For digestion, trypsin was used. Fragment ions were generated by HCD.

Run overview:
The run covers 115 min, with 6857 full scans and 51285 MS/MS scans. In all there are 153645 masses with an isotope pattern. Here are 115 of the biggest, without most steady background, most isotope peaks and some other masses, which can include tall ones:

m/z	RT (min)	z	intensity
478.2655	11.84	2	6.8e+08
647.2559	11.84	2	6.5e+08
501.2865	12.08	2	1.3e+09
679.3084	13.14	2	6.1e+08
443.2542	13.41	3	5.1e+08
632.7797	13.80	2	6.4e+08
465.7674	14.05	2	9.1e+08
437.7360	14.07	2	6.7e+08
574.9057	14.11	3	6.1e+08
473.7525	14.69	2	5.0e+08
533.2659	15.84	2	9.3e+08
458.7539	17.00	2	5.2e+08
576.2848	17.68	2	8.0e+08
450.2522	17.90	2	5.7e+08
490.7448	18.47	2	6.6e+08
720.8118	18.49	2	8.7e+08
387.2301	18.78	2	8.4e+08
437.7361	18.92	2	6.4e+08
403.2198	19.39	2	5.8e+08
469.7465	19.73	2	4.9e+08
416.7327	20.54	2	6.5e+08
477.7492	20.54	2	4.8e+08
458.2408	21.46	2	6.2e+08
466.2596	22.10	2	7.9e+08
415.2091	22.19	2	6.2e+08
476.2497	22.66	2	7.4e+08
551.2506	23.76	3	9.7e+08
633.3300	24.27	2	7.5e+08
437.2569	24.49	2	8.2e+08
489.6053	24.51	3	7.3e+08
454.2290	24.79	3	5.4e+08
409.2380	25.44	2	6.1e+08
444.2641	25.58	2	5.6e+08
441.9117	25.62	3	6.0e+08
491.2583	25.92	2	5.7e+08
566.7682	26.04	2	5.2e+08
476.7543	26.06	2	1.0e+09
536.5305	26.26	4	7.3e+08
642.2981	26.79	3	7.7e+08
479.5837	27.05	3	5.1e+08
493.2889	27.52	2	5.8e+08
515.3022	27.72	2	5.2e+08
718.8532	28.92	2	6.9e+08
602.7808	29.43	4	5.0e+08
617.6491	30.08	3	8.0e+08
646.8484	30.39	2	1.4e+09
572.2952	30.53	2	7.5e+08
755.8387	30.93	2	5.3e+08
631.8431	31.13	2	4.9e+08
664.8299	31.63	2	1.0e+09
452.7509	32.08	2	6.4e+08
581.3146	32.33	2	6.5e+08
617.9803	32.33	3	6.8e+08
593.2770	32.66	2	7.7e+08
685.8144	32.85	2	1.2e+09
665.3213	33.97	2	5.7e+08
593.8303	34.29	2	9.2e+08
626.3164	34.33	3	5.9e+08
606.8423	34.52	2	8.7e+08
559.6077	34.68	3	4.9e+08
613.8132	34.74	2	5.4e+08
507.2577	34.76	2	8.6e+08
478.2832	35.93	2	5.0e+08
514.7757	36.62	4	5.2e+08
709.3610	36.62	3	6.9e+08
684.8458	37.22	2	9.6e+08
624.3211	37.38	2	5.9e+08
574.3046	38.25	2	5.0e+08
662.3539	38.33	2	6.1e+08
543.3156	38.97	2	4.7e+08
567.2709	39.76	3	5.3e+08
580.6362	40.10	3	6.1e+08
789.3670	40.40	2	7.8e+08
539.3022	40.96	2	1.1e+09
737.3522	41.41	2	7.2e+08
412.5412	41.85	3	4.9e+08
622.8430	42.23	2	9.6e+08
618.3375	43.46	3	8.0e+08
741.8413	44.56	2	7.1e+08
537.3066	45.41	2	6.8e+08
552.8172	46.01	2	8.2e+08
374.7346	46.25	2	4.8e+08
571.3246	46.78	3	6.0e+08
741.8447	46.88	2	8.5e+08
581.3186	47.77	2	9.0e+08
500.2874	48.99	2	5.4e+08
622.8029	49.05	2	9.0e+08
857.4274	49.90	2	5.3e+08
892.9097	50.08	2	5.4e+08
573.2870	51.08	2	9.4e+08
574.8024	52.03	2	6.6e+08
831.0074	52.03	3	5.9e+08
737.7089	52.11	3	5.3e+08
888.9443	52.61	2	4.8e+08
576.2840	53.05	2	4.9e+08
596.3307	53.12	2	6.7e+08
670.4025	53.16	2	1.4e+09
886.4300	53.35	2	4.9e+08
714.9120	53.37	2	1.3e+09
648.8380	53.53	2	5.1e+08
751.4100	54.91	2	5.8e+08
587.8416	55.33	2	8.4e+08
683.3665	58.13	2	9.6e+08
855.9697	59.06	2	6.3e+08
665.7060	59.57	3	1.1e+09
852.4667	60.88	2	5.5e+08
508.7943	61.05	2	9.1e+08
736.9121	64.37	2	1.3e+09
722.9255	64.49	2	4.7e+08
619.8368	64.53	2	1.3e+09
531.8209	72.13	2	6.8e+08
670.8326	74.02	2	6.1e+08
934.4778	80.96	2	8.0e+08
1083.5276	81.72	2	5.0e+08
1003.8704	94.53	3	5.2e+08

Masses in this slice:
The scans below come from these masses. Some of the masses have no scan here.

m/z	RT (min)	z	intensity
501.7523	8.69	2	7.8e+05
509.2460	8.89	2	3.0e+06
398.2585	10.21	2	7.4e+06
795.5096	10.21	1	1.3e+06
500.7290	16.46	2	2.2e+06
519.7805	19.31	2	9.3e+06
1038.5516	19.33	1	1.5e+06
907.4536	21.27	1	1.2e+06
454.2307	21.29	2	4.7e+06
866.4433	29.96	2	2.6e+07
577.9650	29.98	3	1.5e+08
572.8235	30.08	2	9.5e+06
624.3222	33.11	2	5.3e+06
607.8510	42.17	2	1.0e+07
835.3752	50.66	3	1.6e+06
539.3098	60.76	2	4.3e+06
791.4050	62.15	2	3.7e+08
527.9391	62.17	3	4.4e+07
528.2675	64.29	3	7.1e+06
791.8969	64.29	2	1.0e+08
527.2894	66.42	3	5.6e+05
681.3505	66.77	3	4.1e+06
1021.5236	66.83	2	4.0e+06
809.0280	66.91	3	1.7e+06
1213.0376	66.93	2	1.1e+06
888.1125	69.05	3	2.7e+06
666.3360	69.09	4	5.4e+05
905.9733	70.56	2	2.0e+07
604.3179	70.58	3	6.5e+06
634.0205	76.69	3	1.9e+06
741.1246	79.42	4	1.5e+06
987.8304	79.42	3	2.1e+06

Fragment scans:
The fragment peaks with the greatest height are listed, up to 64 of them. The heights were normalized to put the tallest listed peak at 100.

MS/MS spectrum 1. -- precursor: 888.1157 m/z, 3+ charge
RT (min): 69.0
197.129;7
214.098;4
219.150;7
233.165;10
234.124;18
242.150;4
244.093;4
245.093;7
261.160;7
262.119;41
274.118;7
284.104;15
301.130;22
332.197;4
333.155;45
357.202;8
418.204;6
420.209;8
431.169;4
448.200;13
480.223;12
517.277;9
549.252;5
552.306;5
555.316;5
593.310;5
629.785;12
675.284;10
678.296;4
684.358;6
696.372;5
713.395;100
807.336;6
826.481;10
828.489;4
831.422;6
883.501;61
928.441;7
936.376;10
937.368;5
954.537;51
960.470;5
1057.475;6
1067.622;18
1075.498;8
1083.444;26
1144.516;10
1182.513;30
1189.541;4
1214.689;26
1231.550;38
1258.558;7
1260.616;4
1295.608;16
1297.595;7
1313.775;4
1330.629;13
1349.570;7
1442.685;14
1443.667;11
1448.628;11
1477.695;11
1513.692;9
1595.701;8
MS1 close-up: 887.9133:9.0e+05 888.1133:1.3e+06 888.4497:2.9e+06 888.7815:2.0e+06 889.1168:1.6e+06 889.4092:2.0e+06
Fragment annotation: 418.204 = y4; 517.277 = y5; 713.395 = y7; 357.202 = y7++; 826.481 = y8; 883.501 = y9; 954.537 = y10; 1067.622 = y11; 1214.689 = y12; 1313.775 = y13; 555.316 = b5; 684.358 = b6; 831.422 = b7; 960.470 = b8; 1075.498 = b9; 1189.541 = b10; 1349.570 = b11; 675.284 = b11++; 1448.628 = b12; 1595.701 = b13; 696.372 = y7-NH3; 1057.475 = b9-H2O; 197.129 = internal PV; 233.165 = internal FI-CO; 242.150 = internal IAG; 244.093 = internal GAD; 261.160 = internal FI; 332.197 = internal FIA
Hits: {"KPTIDEFEDNC[Carbamidomethyl]VFIAGIPVVGADR": "99%"}

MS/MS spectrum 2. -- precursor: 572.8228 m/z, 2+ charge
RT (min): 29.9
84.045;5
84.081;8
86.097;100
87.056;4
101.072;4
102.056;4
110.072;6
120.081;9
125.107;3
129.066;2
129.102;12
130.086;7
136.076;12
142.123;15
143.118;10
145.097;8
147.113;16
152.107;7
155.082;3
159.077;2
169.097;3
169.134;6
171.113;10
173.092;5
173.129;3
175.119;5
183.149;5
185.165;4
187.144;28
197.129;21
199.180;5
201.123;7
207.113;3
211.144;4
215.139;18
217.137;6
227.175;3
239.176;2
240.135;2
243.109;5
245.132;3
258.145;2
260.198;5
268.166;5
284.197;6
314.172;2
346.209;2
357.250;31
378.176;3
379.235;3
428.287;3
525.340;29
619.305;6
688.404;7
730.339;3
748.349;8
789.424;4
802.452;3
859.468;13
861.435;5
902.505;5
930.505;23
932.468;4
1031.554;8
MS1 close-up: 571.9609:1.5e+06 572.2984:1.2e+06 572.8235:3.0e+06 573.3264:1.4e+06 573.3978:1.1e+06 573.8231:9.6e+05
Fragment annotation: 147.113 = y1; 260.198 = y2; 357.250 = y3; 428.287 = y4; 525.340 = y5; 688.404 = y6; 802.452 = y7; 859.468 = y8; 930.505 = y9; 1031.554 = y10; 215.139 = b2; 129.102 = y1-H2O; 130.086 = y1-NH3; 197.129 = b2-H2O; 268.166 = b3-H2O; 187.144 = a2; 101.072 = internal AG-CO; 129.066 = internal AG; 145.097 = internal TA-CO; 155.082 = internal TA-H2O; 169.097 = internal PA; 173.092 = internal TA; 183.149 = internal PL-CO; 211.144 = internal PL; 243.109 = internal AGN; 379.235 = internal PAPL; 84.081 = K-NH3 immonium; 86.097 = L/I immonium; 87.056 = N immonium; 136.076 = Y immonium
Hits: {"LTAGNYPAPLK": "99%"}
Further peaks fit a co-eluting peptide: GILLEGTDAQK, 2+, precursor 572.81. Ions: 171.113 = b2; 284.197 = b3; 346.209 = y3; 619.305 = y6; 748.349 = y7; 861.435 = y8

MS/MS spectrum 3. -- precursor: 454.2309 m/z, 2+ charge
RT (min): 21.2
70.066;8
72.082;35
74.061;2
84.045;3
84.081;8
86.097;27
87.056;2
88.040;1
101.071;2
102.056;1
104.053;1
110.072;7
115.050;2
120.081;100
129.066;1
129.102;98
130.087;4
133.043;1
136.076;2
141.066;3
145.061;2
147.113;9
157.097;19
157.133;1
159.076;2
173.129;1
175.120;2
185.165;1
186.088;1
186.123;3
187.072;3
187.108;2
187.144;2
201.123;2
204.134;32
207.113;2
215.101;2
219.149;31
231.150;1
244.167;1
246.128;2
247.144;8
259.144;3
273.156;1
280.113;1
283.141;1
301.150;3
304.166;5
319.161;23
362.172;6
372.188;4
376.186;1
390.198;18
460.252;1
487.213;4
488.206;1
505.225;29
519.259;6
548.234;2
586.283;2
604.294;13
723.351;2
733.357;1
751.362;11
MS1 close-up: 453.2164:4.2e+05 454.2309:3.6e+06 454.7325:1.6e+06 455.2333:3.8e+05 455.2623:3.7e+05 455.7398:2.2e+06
Fragment annotation: 147.113 = y1; 204.134 = y2; 319.161 = y3; 390.198 = y4; 505.225 = y5; 604.294 = y6; 751.362 = y7; 376.186 = y7++; 157.097 = b2; 304.166 = b3; 130.087 = y1-NH3; 186.123 = y2-H2O; 187.108 = y2-NH3; 301.150 = y3-H2O; 372.188 = y4-H2O; 487.213 = y5-H2O; 586.283 = y6-H2O; 733.357 = y7-H2O; 129.102 = a2; 159.076 = internal DA-CO; 187.072 = internal DA; 215.101 = internal VD; 219.149 = internal VF-CO; 247.144 = internal VF; 362.172 = internal FVD; 72.082 = V immonium; 84.081 = K-NH3 immonium; 88.040 = D immonium; 120.081 = F immonium
Hits: {"GVFVDAN[Deamidated]GK": "99%"}

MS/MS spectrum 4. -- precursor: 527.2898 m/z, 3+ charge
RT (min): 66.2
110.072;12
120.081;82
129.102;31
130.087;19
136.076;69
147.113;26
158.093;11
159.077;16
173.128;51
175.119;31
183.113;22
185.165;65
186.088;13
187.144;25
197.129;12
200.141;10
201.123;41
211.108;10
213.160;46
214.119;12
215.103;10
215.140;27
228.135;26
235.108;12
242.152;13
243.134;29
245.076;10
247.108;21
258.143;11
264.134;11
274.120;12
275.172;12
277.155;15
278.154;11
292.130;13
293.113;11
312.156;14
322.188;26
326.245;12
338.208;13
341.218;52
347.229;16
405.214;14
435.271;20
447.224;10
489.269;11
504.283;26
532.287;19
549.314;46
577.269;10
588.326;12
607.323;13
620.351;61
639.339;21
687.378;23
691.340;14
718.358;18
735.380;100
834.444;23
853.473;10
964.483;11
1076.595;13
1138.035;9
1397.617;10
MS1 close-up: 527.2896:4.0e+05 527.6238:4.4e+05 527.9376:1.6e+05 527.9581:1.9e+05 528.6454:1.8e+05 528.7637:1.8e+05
Fragment annotation: 175.119 = y1; 322.188 = y2; 435.271 = y3; 549.314 = y4; 620.351 = y5; 735.380 = y6; 834.444 = y7; 213.160 = b2; 341.218 = b3; 504.283 = b4; 158.093 = y1-NH3; 532.287 = y4-NH3; 718.358 = y6-NH3; 185.165 = a2; 186.088 = internal AN; 200.141 = internal VQ-CO; 215.103 = internal VD; 215.140 = internal LE-CO; 228.135 = internal VQ; 243.134 = internal LE; 264.134 = internal QY-CO; 277.155 = internal YL; 292.130 = internal QY; 405.214 = internal QYL; 120.081 = F immonium; 136.076 = Y immonium
Hits: {"IVQYLEVDANLFR": "99%"}

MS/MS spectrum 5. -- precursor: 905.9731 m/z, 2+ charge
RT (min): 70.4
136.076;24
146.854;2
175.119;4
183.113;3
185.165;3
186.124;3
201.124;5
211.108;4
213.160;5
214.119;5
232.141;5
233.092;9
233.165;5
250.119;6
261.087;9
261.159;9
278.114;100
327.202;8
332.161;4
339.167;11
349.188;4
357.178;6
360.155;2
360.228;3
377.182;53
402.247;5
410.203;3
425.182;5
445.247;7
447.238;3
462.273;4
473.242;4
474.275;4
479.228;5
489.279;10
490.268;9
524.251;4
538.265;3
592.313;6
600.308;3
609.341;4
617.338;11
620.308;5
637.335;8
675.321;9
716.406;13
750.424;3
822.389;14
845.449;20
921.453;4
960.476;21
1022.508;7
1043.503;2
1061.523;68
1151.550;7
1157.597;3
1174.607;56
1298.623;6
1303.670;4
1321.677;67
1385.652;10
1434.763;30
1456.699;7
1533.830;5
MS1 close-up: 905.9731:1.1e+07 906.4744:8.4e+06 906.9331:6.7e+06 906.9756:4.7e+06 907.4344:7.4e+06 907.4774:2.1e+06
Fragment annotation: 175.119 = y1; 232.141 = y2; 402.247 = y4; 489.279 = y5; 617.338 = y6; 716.406 = y7; 845.449 = y8; 960.476 = y9; 1061.523 = y10; 1174.607 = y11; 1321.677 = y12; 1434.763 = y13; 1533.830 = y14; 278.114 = b2; 377.182 = b3; 490.268 = b4; 637.335 = b5; 750.424 = b6; 600.308 = y6-NH3; 1303.670 = y12-H2O; 261.087 = b2-NH3; 360.155 = b3-NH3; 473.242 = b4-NH3; 620.308 = b5-NH3; 250.119 = a2; 349.188 = a3; 462.273 = a4; 609.341 = a5; 185.165 = internal VL-CO; 186.124 = internal NV-CO; 213.160 = internal VL; 214.119 = internal NV; 233.165 = internal LF-CO; 261.159 = internal LF; 327.202 = internal NVL; 360.228 = internal VLF; 474.275 = internal NVLF; 136.076 = Y immonium
Hits: {"YNVLFITDEVQSGLGR": "99%"}
Further peaks fit a co-eluting peptide: EVQASFETVFGGNWNK, 2+, precursor 906.93. Ions: 357.178 = b3; 447.238 = y3; 675.321 = y6; 822.389 = y7; 1022.508 = y9; 1151.550 = y10; 1298.623 = y11; 1385.652 = y12

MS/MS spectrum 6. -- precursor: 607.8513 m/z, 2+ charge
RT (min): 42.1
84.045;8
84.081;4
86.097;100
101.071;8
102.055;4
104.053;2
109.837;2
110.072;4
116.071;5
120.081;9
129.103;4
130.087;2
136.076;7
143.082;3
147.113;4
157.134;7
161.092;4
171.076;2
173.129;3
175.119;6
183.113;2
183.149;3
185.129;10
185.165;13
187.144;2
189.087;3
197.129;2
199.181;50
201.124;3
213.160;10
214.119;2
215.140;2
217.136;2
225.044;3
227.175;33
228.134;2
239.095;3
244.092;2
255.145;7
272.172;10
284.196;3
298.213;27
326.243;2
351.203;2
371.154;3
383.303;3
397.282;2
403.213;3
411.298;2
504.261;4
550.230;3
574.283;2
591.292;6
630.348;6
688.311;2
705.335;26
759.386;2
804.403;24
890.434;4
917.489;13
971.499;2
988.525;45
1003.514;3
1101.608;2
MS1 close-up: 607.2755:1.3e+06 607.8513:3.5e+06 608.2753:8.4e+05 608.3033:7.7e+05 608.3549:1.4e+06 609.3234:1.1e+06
Fragment annotation: 175.119 = y1; 272.172 = y2; 403.213 = y3; 504.261 = y4; 591.292 = y5; 705.335 = y6; 804.403 = y7; 917.489 = y8; 988.525 = y9; 1101.608 = y10; 227.175 = b2; 298.213 = b3; 411.298 = b4; 255.145 = y2-NH3; 688.311 = y6-NH3; 971.499 = y9-NH3; 199.181 = a2; 383.303 = a4; 157.134 = internal IA-CO; 161.092 = internal ST-CO; 171.076 = internal ST-H2O; 185.129 = internal IA; 185.165 = internal LV-CO; 189.087 = internal ST; 213.160 = internal LV; 214.119 = internal VN; 284.196 = internal ALV; 397.282 = internal IALV; 86.097 = L/I immonium; 104.053 = M immonium
Hits: {"IIALVNSTMPR": "99%"}

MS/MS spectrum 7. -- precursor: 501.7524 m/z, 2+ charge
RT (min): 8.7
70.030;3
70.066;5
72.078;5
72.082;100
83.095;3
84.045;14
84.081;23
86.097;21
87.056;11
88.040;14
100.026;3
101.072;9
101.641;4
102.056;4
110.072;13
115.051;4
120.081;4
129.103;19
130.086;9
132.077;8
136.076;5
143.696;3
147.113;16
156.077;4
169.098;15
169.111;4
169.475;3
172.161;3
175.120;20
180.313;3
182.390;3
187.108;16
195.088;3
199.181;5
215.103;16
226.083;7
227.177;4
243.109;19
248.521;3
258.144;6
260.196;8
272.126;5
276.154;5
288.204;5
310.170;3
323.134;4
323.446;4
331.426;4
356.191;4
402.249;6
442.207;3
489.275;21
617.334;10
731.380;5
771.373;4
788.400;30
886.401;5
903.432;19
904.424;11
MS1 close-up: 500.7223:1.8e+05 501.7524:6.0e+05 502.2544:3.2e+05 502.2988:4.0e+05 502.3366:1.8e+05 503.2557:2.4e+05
Fragment annotation: 175.120 = y1; 288.204 = y2; 402.249 = y3; 489.275 = y4; 617.334 = y5; 731.380 = y6; 788.400 = y7; 903.432 = y8; 215.103 = b2; 272.126 = b3; 771.373 = y7-NH3; 886.401 = y8-NH3; 187.108 = a2; 243.109 = internal NQ; 72.082 = V immonium; 84.045 = Q-NH3 immonium; 86.097 = L/I immonium; 87.056 = N immonium; 88.040 = D immonium; 101.072 = Q immonium
Hits: {"VDGNQSNLR": "99%"}

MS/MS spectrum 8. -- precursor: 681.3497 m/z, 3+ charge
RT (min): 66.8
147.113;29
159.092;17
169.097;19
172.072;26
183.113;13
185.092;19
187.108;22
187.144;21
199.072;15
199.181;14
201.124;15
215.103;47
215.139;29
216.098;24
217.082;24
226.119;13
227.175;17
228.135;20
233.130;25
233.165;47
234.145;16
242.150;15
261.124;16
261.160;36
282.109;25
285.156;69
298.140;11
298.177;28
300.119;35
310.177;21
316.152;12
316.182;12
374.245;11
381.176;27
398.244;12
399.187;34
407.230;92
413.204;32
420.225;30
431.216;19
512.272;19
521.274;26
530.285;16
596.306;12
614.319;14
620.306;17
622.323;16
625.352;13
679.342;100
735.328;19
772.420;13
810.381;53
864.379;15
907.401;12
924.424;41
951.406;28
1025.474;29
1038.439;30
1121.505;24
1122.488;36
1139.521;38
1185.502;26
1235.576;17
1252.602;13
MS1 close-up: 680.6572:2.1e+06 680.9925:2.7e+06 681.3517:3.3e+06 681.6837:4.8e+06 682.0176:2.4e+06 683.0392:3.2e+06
Fragment annotation: 147.113 = y1; 310.177 = y2; 407.230 = y3; 521.274 = y4; 622.323 = y5; 679.342 = y6; 810.381 = y7; 924.424 = y8; 1025.474 = y9; 1139.521 = y10; 1252.602 = y11; 215.103 = b2; 316.152 = b3; 530.285 = b5; 907.401 = y8-NH3; 1121.505 = y10-H2O; 1122.488 = y10-NH3; 1235.576 = y11-NH3; 298.140 = b3-H2O; 399.187 = b4-H2O; 512.272 = b5-H2O; 625.352 = b6-H2O; 772.420 = b7-H2O; 187.108 = a2; 187.144 = internal TI-CO; 199.072 = internal DT-H2O; 199.181 = internal IL-CO; 215.139 = internal TI; 216.098 = internal NT; 217.082 = internal DT; 227.175 = internal IL; 228.135 = internal LN; 233.130 = internal PY-CO; 233.165 = internal LF-CO; 261.124 = internal PY; 261.160 = internal LF; 374.245 = internal ILF; 431.216 = internal DTTI
Hits: {"VDTTILFLNTNMGTNPYK": "99%"}
Further peaks fit a co-eluting peptide: NGLISEIQFSSEDAEWSK, 3+, precursor 680.66. Ions: 172.072 = b2; 234.145 = y2; 285.156 = b3; 398.244 = b4; 420.225 = y3; 614.319 = b6; 620.306 = y5; 735.328 = y6; 864.379 = y7; 951.406 = y8; 1038.439 = y9; 1185.502 = y10

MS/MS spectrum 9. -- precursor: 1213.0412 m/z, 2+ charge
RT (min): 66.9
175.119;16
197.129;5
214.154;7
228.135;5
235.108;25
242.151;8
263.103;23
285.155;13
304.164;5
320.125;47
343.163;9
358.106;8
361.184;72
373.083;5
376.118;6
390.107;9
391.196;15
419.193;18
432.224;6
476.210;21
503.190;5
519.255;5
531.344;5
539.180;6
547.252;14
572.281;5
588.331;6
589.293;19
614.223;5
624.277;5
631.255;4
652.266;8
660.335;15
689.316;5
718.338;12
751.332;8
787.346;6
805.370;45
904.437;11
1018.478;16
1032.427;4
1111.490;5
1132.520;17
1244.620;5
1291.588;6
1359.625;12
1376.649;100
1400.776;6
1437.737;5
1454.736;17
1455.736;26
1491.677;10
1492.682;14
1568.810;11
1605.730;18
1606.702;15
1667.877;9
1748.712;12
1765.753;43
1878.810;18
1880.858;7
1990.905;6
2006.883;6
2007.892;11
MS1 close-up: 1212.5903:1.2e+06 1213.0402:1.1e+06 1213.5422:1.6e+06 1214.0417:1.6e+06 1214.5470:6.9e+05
Fragment annotation: 175.119 = y1; 304.164 = y2; 361.184 = y3; 476.210 = y4; 589.293 = y5; 718.338 = y6; 805.370 = y7; 904.437 = y8; 1018.478 = y9; 1132.520 = y10; 1376.649 = y12; 1491.677 = y13; 1605.730 = y14; 1765.753 = y15; 2006.883 = y17; 263.103 = b2; 320.125 = b3; 419.193 = b4; 547.252 = b5; 660.335 = b6; 1359.625 = y12-NH3; 1748.712 = y15-NH3; 235.108 = a2; 391.196 = a4; 519.255 = a5; 214.154 = internal QI-CO; 228.135 = internal VQ; 242.151 = internal QI; 285.155 = internal GVQ; 390.107 = internal C[Carbamidomethyl]ND; 432.224 = internal FGVQ; 503.190 = internal IC[Carbamidomethyl]ND; 572.281 = internal PFNNV; 1492.682 = y13 isotope; 2007.892 = y17 isotope
Hits: {"DFGVQIC[Carbamidomethyl]NDPFNNVSEIDGER": "99%"}

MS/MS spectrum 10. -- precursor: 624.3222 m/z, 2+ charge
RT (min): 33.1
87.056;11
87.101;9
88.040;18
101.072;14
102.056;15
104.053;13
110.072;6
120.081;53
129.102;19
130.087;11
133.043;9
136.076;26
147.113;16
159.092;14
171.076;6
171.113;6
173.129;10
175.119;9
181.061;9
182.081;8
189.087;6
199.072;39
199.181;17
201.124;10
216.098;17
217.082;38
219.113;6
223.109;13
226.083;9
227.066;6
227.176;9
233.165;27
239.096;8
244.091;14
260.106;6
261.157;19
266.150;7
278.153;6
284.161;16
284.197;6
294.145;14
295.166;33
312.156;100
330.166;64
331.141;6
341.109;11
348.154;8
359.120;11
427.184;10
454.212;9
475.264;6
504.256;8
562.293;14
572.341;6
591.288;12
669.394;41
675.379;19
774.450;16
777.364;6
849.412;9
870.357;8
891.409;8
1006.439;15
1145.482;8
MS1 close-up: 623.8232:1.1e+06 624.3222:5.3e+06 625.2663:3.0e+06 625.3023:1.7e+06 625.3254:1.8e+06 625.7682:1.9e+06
Fragment annotation: 147.113 = y1; 261.157 = y2; 849.412 = y7; 189.087 = b2; 129.102 = y1-H2O; 130.087 = y1-NH3; 171.076 = b2-H2O; 284.161 = b3-H2O; 87.056 = N immonium; 102.056 = E immonium; 104.053 = M immonium
Hits: {"TSIPTINMENK": "75%", "FLDSDPPINTK isolated at M+1": "10%"}

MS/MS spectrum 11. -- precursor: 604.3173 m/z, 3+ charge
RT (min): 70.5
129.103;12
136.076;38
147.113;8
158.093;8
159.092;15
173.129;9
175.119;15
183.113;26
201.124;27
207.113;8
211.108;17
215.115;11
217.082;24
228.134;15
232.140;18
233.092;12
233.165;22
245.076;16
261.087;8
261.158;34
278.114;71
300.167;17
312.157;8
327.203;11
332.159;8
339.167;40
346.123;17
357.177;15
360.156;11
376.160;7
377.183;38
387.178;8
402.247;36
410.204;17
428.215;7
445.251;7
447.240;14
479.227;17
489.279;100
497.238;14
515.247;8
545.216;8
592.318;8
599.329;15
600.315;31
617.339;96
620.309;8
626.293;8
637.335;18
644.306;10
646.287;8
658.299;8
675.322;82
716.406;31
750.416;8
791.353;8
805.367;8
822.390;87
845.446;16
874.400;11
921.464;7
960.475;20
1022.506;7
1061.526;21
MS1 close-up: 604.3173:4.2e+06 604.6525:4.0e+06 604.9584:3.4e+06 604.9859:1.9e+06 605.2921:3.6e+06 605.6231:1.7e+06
Same neutral mass as scan 5, in a different charge state and at about the same time. The peaks in common include that scan's y2, y4, y5, y6, y7, y8, y9 and y10.
Fragment annotation: 175.119 = y1; 232.140 = y2; 402.247 = y4; 489.279 = y5; 617.339 = y6; 716.406 = y7; 845.446 = y8; 960.475 = y9; 1061.526 = y10; 278.114 = b2; 377.183 = b3; 637.335 = b5; 750.416 = b6; 158.093 = y1-NH3; 215.115 = y2-NH3; 599.329 = y6-H2O; 600.315 = y6-NH3; 300.167 = y6-H2O++; 261.087 = b2-NH3; 360.156 = b3-NH3; 620.309 = b5-NH3; 217.082 = internal TD; 228.134 = internal VQ; 245.076 = internal DE; 327.203 = internal NVL; 346.123 = internal TDE; 136.076 = Y immonium
Hits: {"YNVLFITDEVQSGLGR": "99%"}
Further peaks fit a co-eluting peptide: EVQASFETVFGGNWNK, 3+, precursor 604.96. Ions: 147.113 = y1; 261.158 = y2; 357.177 = b3; 428.215 = b4; 515.247 = b5; 675.322 = y6; 822.390 = y7; 921.464 = y8; 1022.506 = y9

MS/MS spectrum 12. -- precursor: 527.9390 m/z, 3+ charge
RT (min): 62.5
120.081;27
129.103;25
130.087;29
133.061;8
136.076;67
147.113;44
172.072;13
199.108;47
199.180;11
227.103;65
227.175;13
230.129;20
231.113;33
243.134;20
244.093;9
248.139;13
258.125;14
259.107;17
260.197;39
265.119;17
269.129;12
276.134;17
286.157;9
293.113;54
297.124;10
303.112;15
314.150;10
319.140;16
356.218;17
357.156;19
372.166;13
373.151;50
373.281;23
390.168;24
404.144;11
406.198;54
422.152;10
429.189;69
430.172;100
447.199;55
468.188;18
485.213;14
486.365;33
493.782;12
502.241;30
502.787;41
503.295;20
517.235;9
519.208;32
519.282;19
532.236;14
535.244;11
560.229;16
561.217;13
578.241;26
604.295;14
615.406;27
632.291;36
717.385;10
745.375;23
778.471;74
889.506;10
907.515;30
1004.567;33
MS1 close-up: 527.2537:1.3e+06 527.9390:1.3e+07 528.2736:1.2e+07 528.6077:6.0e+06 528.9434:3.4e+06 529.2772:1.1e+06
Fragment annotation: 147.113 = y1; 260.197 = y2; 373.281 = y3; 486.365 = y4; 615.406 = y5; 778.471 = y6; 907.515 = y7; 1004.567 = y8; 502.787 = y8++; 276.134 = b2; 447.199 = b4; 578.241 = b5; 129.103 = y1-H2O; 130.087 = y1-NH3; 889.506 = y7-H2O; 493.782 = y8-H2O++; 258.125 = b2-H2O; 259.107 = b2-NH3; 372.166 = b3-H2O; 373.151 = b3-NH3; 429.189 = b4-H2O; 430.172 = b4-NH3; 560.229 = b5-H2O; 561.217 = b5-NH3; 248.139 = a2; 172.072 = internal NG; 199.108 = internal PE-CO; 199.180 = internal LL-CO; 227.103 = internal PE; 227.175 = internal LL; 243.134 = internal EL; 265.119 = internal EY-CO; 293.113 = internal EY; 303.112 = internal NGM; 319.140 = internal FNG; 356.218 = internal ELL; 390.168 = internal PEY; 406.198 = internal YEL; 519.208 = internal PEYE; 519.282 = internal YELL; 535.244 = internal EYEL; 632.291 = internal PEYEL; 745.375 = internal PEYELL; 120.081 = F immonium; 136.076 = Y immonium
Hits: {"QFNGMPEYELLIK": "99%"}

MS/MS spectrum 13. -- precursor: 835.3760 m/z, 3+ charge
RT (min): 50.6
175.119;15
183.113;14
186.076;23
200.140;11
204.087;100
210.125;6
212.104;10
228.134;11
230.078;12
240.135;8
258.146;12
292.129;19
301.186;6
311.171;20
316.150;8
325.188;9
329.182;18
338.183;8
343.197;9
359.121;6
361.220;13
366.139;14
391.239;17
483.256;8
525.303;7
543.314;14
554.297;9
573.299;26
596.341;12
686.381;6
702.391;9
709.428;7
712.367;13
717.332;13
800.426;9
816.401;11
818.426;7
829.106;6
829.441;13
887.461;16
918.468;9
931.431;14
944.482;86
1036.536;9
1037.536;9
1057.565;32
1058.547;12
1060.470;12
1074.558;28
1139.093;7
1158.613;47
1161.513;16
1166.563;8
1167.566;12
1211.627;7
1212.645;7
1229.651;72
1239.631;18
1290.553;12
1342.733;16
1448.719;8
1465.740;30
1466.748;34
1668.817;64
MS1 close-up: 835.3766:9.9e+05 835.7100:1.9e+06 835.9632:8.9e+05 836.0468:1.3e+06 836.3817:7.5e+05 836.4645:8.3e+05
Fragment annotation: 391.239 = y3; 554.297 = y4; 712.367 = y6; 1036.536 = y9; 316.150 = b3; 186.076 = HexNAc-H2O oxonium; 204.087 = HexNAc oxonium; 366.139 = HexHexNAc oxonium; 1465.740 = Y0; 1668.817 = Y1; 325.188 = internal LNP; 483.256 = internal PLNGT; 1037.536 = y9 isotope; 1466.748 = Y0 isotope
Hits: {"SDLNPLNGTYPFK plus an N-glycan near 1038 Da; its composition is open": "90%"}

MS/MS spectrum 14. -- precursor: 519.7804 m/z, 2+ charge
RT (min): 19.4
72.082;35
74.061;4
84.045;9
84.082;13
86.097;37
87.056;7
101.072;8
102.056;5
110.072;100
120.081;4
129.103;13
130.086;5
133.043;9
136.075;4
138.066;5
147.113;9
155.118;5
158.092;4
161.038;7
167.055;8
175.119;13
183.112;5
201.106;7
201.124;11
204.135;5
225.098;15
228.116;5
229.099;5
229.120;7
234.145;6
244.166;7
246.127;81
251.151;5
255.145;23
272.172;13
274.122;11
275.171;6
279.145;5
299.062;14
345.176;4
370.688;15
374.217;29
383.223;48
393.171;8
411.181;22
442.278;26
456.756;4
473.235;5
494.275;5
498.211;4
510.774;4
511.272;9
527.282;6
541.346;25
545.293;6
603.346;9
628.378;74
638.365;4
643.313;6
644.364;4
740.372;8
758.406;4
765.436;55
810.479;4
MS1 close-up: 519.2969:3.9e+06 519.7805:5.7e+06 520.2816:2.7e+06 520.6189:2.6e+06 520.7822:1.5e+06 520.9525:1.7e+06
Fragment annotation: 175.119 = y1; 272.172 = y2; 442.278 = y4; 541.346 = y5; 628.378 = y6; 765.436 = y7; 383.223 = y7++; 274.122 = b2; 411.181 = b3; 498.211 = b4; 158.092 = y1-NH3; 255.145 = y2-NH3; 374.217 = y7-H2O++; 393.171 = b3-H2O; 133.043 = a1; 246.127 = a2; 510.774 = prec-H2O++; 511.272 = prec-NH3++; 225.098 = internal HS; 251.151 = internal IH; 72.082 = V immonium; 86.097 = L/I immonium; 110.072 = H immonium
Hits: {"C[Carbamidomethyl]IHSVGLPR": "99%"}

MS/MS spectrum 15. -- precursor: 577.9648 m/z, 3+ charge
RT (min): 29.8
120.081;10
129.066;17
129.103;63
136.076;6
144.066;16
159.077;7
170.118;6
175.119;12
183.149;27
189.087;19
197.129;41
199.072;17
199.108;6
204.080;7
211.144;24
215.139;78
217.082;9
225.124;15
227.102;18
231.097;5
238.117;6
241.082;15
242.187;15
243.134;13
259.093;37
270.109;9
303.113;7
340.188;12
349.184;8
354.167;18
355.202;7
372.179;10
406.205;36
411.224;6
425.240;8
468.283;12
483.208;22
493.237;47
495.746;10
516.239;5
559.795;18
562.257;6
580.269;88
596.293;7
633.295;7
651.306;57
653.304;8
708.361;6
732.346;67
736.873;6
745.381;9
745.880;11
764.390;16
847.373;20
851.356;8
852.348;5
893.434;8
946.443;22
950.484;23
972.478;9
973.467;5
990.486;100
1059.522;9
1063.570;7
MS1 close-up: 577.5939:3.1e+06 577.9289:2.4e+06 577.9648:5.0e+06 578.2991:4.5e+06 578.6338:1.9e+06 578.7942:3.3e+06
Fragment annotation: 175.119 = y1; 349.184 = y3; 406.205 = y4; 493.237 = y5; 580.269 = y6; 651.306 = y7; 764.390 = y8; 893.434 = y9; 990.486 = y10; 495.746 = y10++; 559.795 = y11++; 745.381 = y14++; 243.134 = b2; 372.179 = b3; 238.117 = y5-H2O++; 562.257 = y6-H2O; 633.295 = y7-H2O; 972.478 = y10-H2O; 973.467 = y10-NH3; 736.873 = y14-NH3++; 225.124 = b2-H2O; 354.167 = b3-H2O; 483.208 = b4-H2O; 596.293 = b5-H2O; 411.224 = b7-H2O++; 950.484 = b8-H2O; 1063.570 = b9-H2O; 215.139 = a2; 159.077 = internal AS; 199.108 = internal PE-CO; 227.102 = internal PE; 231.097 = internal EE-CO; 241.082 = internal EE-H2O; 242.187 = internal LK; 259.093 = internal EE; 340.188 = internal PEI; 468.283 = internal ELKP; 745.880 = y14++ isotope
Hits: {"EIEELKPEIASSGSSR": "99%"}

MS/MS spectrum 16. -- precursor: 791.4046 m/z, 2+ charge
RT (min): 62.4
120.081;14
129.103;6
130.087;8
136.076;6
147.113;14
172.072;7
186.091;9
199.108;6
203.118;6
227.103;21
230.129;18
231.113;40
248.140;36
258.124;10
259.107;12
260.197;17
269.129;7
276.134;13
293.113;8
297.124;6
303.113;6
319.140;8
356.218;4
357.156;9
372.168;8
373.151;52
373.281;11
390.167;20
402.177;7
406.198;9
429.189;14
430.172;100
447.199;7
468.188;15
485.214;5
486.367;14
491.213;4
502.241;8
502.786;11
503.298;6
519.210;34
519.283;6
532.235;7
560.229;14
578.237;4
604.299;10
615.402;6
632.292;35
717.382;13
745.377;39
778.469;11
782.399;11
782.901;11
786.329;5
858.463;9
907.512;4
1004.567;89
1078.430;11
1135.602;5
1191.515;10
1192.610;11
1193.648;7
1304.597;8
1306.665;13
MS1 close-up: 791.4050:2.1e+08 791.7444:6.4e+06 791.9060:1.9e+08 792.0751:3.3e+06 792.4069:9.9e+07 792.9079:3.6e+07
The same neutral mass as scan 12, in a different charge state and at about the same time. Shared peaks include scan 12's y2, y3, y4, y5, y6, y7, y8 and y8++.
Fragment annotation: 147.113 = y1; 260.197 = y2; 373.281 = y3; 486.367 = y4; 615.402 = y5; 778.469 = y6; 907.512 = y7; 1004.567 = y8; 502.786 = y8++; 1135.602 = y9; 1306.665 = y11; 276.134 = b2; 447.199 = b4; 578.237 = b5; 129.103 = y1-H2O; 130.087 = y1-NH3; 258.124 = b2-H2O; 259.107 = b2-NH3; 372.168 = b3-H2O; 373.151 = b3-NH3; 429.189 = b4-H2O; 430.172 = b4-NH3; 560.229 = b5-H2O; 786.329 = b7-H2O; 1078.430 = b9-H2O; 1191.515 = b10-H2O; 1304.597 = b11-H2O; 248.140 = a2; 782.399 = prec-H2O++; 172.072 = internal NG; 199.108 = internal PE-CO; 227.103 = internal PE; 293.113 = internal EY; 303.113 = internal NGM; 319.140 = internal FNG; 356.218 = internal ELL; 390.167 = internal PEY; 406.198 = internal YEL; 519.210 = internal PEYE; 519.283 = internal YELL; 632.292 = internal PEYEL; 745.377 = internal PEYELL; 120.081 = F immonium; 136.076 = Y immonium; 782.901 = prec-H2O++ isotope
Hits: {"QFNGMPEYELLIK": "99%"}

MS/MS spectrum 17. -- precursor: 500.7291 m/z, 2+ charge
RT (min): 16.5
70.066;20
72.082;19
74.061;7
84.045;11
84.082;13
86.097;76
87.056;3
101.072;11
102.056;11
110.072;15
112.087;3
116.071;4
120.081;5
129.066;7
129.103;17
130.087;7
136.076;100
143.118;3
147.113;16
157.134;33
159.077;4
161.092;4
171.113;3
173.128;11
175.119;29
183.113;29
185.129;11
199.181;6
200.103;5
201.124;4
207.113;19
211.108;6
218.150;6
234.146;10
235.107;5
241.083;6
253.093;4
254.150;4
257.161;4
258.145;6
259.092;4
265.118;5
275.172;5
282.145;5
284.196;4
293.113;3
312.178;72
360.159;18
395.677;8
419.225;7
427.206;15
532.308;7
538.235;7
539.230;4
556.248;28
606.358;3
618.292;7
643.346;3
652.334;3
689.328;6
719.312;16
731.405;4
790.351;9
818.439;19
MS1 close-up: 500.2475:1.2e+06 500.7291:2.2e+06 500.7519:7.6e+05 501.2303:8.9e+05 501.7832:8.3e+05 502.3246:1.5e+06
Fragment annotation: 175.119 = y1; 312.178 = y2; 427.206 = y3; 556.248 = y4; 719.312 = y5; 360.159 = y5++; 790.351 = y6; 395.677 = y6++; 211.108 = b2; 282.145 = b3; 538.235 = y4-H2O; 265.118 = b3-NH3; 84.045 = a1; 183.113 = a2; 254.150 = a3; 143.118 = internal VA-CO; 171.113 = internal VA; 207.113 = internal AY-CO; 235.107 = internal AY; 253.093 = internal DH; 293.113 = internal YE; 72.082 = V immonium; 101.072 = Q immonium; 102.056 = E immonium; 110.072 = H immonium; 112.087 = R-NH3 immonium; 136.076 = Y immonium
Hits: {"[Gln->pyro-Glu]-QVAYEDHR": "99%"}

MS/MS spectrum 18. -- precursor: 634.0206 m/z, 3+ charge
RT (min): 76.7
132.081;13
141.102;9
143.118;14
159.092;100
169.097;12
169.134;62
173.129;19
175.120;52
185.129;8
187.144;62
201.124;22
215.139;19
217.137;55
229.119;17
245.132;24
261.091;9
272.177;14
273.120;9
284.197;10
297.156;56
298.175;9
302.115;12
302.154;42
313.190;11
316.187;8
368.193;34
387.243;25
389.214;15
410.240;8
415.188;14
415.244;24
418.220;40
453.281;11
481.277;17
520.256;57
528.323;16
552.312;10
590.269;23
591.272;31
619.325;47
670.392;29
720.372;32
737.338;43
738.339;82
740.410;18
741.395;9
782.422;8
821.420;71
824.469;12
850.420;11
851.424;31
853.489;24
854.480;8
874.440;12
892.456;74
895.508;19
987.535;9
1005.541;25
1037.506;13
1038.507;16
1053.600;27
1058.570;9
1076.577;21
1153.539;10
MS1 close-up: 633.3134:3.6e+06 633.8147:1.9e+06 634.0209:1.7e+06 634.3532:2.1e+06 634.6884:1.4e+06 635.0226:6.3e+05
Fragment annotation: 175.120 = y1; 389.214 = y3; 520.256 = y4; 619.325 = y5; 720.372 = y6; 821.420 = y7; 892.456 = y8; 1005.541 = y9; 1076.577 = y10; 245.132 = b2; 302.154 = b3; 528.323 = b5; 824.469 = b8; 895.508 = b9; 273.120 = y2-NH3; 874.440 = y8-H2O; 987.535 = y9-H2O; 1058.570 = y10-H2O; 217.137 = a2; 284.197 = internal GIL; 297.156 = internal PAQ; 368.193 = internal PAQA; 410.240 = internal LPAQ; 481.277 = internal PAQAL; 552.312 = internal PAQALA
Hits: {"LMGILPAQALATTVMVDR": "99%"}
Further peaks fit a co-eluting peptide: LDWLFGDGWR, 2+, precursor 632.81. Ions: 229.119 = b2; 418.220 = y3; 590.269 = y5; 737.338 = y6; 850.420 = y7

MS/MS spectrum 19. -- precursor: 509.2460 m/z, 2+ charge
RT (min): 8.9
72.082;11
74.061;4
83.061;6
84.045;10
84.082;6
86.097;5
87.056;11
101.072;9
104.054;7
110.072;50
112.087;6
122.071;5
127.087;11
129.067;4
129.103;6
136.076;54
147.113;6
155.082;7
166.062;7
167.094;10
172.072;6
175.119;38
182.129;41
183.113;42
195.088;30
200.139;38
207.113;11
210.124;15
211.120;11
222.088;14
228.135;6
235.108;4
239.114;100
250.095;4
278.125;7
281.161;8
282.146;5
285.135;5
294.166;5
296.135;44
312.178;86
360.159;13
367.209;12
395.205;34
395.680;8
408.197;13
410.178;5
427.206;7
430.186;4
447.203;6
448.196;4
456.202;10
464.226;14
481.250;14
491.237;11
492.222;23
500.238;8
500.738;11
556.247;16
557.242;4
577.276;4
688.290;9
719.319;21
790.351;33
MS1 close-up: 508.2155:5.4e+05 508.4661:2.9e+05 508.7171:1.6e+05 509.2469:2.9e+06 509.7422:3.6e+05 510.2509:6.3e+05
Against scan 17, this peptide measures about 17.03 Da heavier. Recurring here: that scan's y1, y2, y3, y4, y5, y5++, y6 and y6++. Moved by the same mass: that scan's b2 to 228.135.
Fragment annotation: 175.119 = y1; 312.178 = y2; 427.206 = y3; 556.247 = y4; 719.319 = y5; 360.159 = y5++; 790.351 = y6; 395.680 = y6++; 228.135 = b2; 294.166 = y2-H2O; 410.178 = y3-NH3; 210.124 = b2-H2O; 281.161 = b3-H2O; 282.146 = b3-NH3; 688.290 = b6-H2O; 101.072 = a1; 200.139 = a2; 500.238 = prec-H2O++; 207.113 = internal AY-CO; 235.108 = internal AY; 72.082 = V immonium; 84.045 = E-H2O immonium; 110.072 = H immonium; 112.087 = R-NH3 immonium; 136.076 = Y immonium
Hits: {"QVAYEDHR": "90%"}

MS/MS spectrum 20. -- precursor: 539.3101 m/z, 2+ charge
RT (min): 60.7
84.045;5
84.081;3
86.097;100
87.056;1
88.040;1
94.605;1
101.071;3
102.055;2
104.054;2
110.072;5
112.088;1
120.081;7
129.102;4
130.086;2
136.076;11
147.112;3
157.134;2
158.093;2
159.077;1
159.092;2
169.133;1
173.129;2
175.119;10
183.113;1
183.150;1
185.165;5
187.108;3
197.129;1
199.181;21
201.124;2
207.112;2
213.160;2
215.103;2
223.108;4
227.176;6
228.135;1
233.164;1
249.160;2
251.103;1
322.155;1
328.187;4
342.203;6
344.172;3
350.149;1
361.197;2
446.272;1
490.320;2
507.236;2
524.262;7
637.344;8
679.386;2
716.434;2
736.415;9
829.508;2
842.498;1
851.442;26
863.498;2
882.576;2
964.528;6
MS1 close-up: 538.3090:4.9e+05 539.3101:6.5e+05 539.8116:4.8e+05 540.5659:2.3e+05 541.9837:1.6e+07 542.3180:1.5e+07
Fragment annotation: 175.119 = y1; 361.197 = y2; 524.262 = y3; 637.344 = y4; 736.415 = y5; 851.442 = y6; 964.528 = y7; 227.176 = b2; 342.203 = b3; 158.093 = y1-NH3; 344.172 = y2-NH3; 507.236 = y3-NH3; 199.181 = a2; 185.165 = internal VI-CO; 187.108 = internal DV-CO; 213.160 = internal VI; 215.103 = internal DV; 322.155 = internal YW-CO; 328.187 = internal LDV; 350.149 = internal YW; 86.097 = L/I immonium; 88.040 = D immonium; 112.088 = R-NH3 immonium; 136.076 = Y immonium; 159.092 = W immonium
Hits: {"ILDVIYWR": "99%"}

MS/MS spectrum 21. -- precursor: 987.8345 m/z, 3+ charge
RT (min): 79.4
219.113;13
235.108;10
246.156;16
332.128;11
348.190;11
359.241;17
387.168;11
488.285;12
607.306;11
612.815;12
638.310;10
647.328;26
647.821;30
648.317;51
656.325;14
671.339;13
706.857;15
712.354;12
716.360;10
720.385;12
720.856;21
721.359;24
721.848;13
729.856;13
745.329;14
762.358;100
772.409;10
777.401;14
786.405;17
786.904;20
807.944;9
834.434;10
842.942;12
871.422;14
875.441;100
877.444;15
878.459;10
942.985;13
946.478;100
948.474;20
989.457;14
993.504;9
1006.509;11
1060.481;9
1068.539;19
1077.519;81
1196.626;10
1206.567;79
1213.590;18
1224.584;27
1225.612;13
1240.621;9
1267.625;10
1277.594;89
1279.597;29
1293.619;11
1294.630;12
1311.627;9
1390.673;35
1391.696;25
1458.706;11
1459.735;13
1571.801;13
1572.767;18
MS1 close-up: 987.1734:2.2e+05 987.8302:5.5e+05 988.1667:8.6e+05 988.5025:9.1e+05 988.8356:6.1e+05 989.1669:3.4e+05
Fragment annotation: 246.156 = y2; 359.241 = y3; 488.285 = y4; 648.317 = y5; 762.358 = y6; 875.441 = y7; 946.478 = y8; 1077.519 = y9; 1206.567 = y10; 1277.594 = y11; 1390.673 = y12; 219.113 = b2; 1068.539 = b10; 612.815 = b12++; 1311.627 = b13; 656.325 = b13++; 1458.706 = b14; 729.856 = b14++; 1571.801 = b15; 786.405 = b15++; 842.942 = b16++; 878.459 = b17++; 942.985 = b18++; 745.329 = y6-NH3; 1060.481 = y9-NH3; 671.339 = b7-H2O; 1293.619 = b13-H2O; 1294.630 = b13-NH3; 647.328 = b13-H2O++; 647.821 = b13-NH3++; 720.856 = b14-H2O++; 721.359 = b14-NH3++; 777.401 = b15-H2O++; 834.434 = b16-NH3++; 235.108 = internal SF; 332.128 = internal AEM; 348.190 = internal SFL; 786.904 = b15++ isotope
Hits: {"AFGTQIANHQGVSFLLAEMAINC[Carbamidomethyl]ELAR": "99%"}

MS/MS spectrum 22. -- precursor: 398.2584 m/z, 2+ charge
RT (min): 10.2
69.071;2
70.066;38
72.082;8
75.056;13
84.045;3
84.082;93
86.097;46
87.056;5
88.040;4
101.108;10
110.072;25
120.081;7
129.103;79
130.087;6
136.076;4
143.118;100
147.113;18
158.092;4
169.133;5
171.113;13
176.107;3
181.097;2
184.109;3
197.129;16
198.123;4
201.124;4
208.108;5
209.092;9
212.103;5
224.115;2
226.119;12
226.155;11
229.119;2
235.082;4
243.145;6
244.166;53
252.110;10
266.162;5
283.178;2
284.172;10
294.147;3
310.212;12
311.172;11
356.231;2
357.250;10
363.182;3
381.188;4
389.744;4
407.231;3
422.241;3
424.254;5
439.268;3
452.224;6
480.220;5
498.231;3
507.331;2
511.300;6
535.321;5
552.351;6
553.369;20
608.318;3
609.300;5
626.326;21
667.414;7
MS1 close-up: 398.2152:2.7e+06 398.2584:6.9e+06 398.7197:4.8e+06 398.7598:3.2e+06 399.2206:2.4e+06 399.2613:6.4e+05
Fragment annotation: 147.113 = y1; 244.166 = y2; 357.250 = y3; 553.369 = y5; 667.414 = y6; 243.145 = b2; 439.268 = b4; 552.351 = b5; 129.103 = y1-H2O; 130.087 = y1-NH3; 226.155 = y2-H2O; 226.119 = b2-NH3; 422.241 = b4-NH3; 535.321 = b5-NH3; 101.108 = a1; 389.744 = prec-NH3++; 310.212 = internal PVL; 311.172 = internal NPV; 424.254 = internal NPVL; 70.066 = P immonium; 72.082 = V immonium; 84.082 = K-NH3 immonium; 86.097 = L/I immonium; 87.056 = N immonium
Hits: {"KNPVLPK": "99%"}

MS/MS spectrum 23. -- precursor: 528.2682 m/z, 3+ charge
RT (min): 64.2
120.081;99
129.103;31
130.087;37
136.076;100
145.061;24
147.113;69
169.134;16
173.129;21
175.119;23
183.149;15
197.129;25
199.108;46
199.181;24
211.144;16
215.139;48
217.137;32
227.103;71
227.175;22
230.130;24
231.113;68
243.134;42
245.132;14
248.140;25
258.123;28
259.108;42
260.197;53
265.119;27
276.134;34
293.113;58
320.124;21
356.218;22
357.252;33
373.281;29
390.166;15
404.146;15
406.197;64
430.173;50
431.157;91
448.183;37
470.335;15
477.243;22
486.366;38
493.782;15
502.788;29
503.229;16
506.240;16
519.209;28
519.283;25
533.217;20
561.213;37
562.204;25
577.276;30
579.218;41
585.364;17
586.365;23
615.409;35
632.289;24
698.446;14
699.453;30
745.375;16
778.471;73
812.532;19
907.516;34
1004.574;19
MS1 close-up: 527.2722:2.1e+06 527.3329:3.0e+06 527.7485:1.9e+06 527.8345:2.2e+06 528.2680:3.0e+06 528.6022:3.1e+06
Compared with scan 12, this peptide measures about 0.99 Da heavier. Recurring here: that scan's y2, y3, y4, y5, y6, y7, y8 and y8++. Shifted by that mass: that scan's b4 to 448.183, b5 to 579.218.
Fragment annotation: 147.113 = y1; 260.197 = y2; 373.281 = y3; 486.366 = y4; 615.409 = y5; 778.471 = y6; 907.516 = y7; 1004.574 = y8; 502.788 = y8++; 276.134 = b2; 448.183 = b4; 579.218 = b5; 129.103 = y1-H2O; 130.087 = y1-NH3; 493.782 = y8-H2O++; 258.123 = b2-H2O; 259.108 = b2-NH3; 430.173 = b4-H2O; 431.157 = b4-NH3; 561.213 = b5-H2O; 248.140 = a2; 199.108 = internal PE-CO; 199.181 = internal LL-CO; 215.139 = internal EL-CO; 227.103 = internal PE; 227.175 = internal LL; 243.134 = internal EL; 265.119 = internal EY-CO; 293.113 = internal EY; 320.124 = internal FN[Deamidated]G; 356.218 = internal ELL; 390.166 = internal PEY; 406.197 = internal YEL; 519.209 = internal PEYE; 519.283 = internal YELL; 745.375 = internal PEYELL; 120.081 = F immonium; 136.076 = Y immonium
Hits: {"QFN[Deamidated]GMPEYELLIK": "95%"}

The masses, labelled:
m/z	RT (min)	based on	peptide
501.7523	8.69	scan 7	VDGNQSNLR
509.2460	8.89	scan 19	QVAYEDHR
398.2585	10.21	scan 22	KNPVLPK
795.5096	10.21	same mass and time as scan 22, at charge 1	KNPVLPK
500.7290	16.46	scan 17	[Gln->pyro-Glu]-QVAYEDHR
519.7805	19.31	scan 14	C[Carbamidomethyl]IHSVGLPR
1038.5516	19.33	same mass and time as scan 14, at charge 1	C[Carbamidomethyl]IHSVGLPR
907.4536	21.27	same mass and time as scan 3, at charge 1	GVFVDAN[Deamidated]GK
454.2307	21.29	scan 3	GVFVDAN[Deamidated]GK
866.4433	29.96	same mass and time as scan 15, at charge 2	EIEELKPEIASSGSSR
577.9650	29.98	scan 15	EIEELKPEIASSGSSR
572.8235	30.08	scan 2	LTAGNYPAPLK
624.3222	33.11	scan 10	TSIPTINMENK (uncertain)
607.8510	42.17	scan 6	IIALVNSTMPR
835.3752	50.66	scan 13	SDLNPLNGTYPFK, glycosylated (about 1038 Da of glycan, composition uncertain)
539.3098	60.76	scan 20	ILDVIYWR
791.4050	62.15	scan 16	QFNGMPEYELLIK
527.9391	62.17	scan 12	QFNGMPEYELLIK
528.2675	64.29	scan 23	QFN[Deamidated]GMPEYELLIK
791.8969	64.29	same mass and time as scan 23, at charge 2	QFN[Deamidated]GMPEYELLIK
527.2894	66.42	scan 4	IVQYLEVDANLFR
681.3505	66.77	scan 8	VDTTILFLNTNMGTNPYK
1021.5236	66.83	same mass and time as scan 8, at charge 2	VDTTILFLNTNMGTNPYK
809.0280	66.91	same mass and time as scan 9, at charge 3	DFGVQIC[Carbamidomethyl]NDPFNNVSEIDGER
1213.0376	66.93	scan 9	DFGVQIC[Carbamidomethyl]NDPFNNVSEIDGER
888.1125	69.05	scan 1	KPTIDEFEDNC[Carbamidomethyl]VFIAGIPVVGADR
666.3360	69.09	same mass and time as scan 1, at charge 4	KPTIDEFEDNC[Carbamidomethyl]VFIAGIPVVGADR
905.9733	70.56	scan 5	YNVLFITDEVQSGLGR
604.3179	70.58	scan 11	YNVLFITDEVQSGLGR
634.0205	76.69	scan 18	LMGILPAQALATTVMVDR
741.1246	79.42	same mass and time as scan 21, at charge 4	AFGTQIANHQGVSFLLAEMAINC[Carbamidomethyl]ELAR
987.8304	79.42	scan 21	AFGTQIANHQGVSFLLAEMAINC[Carbamidomethyl]ELAR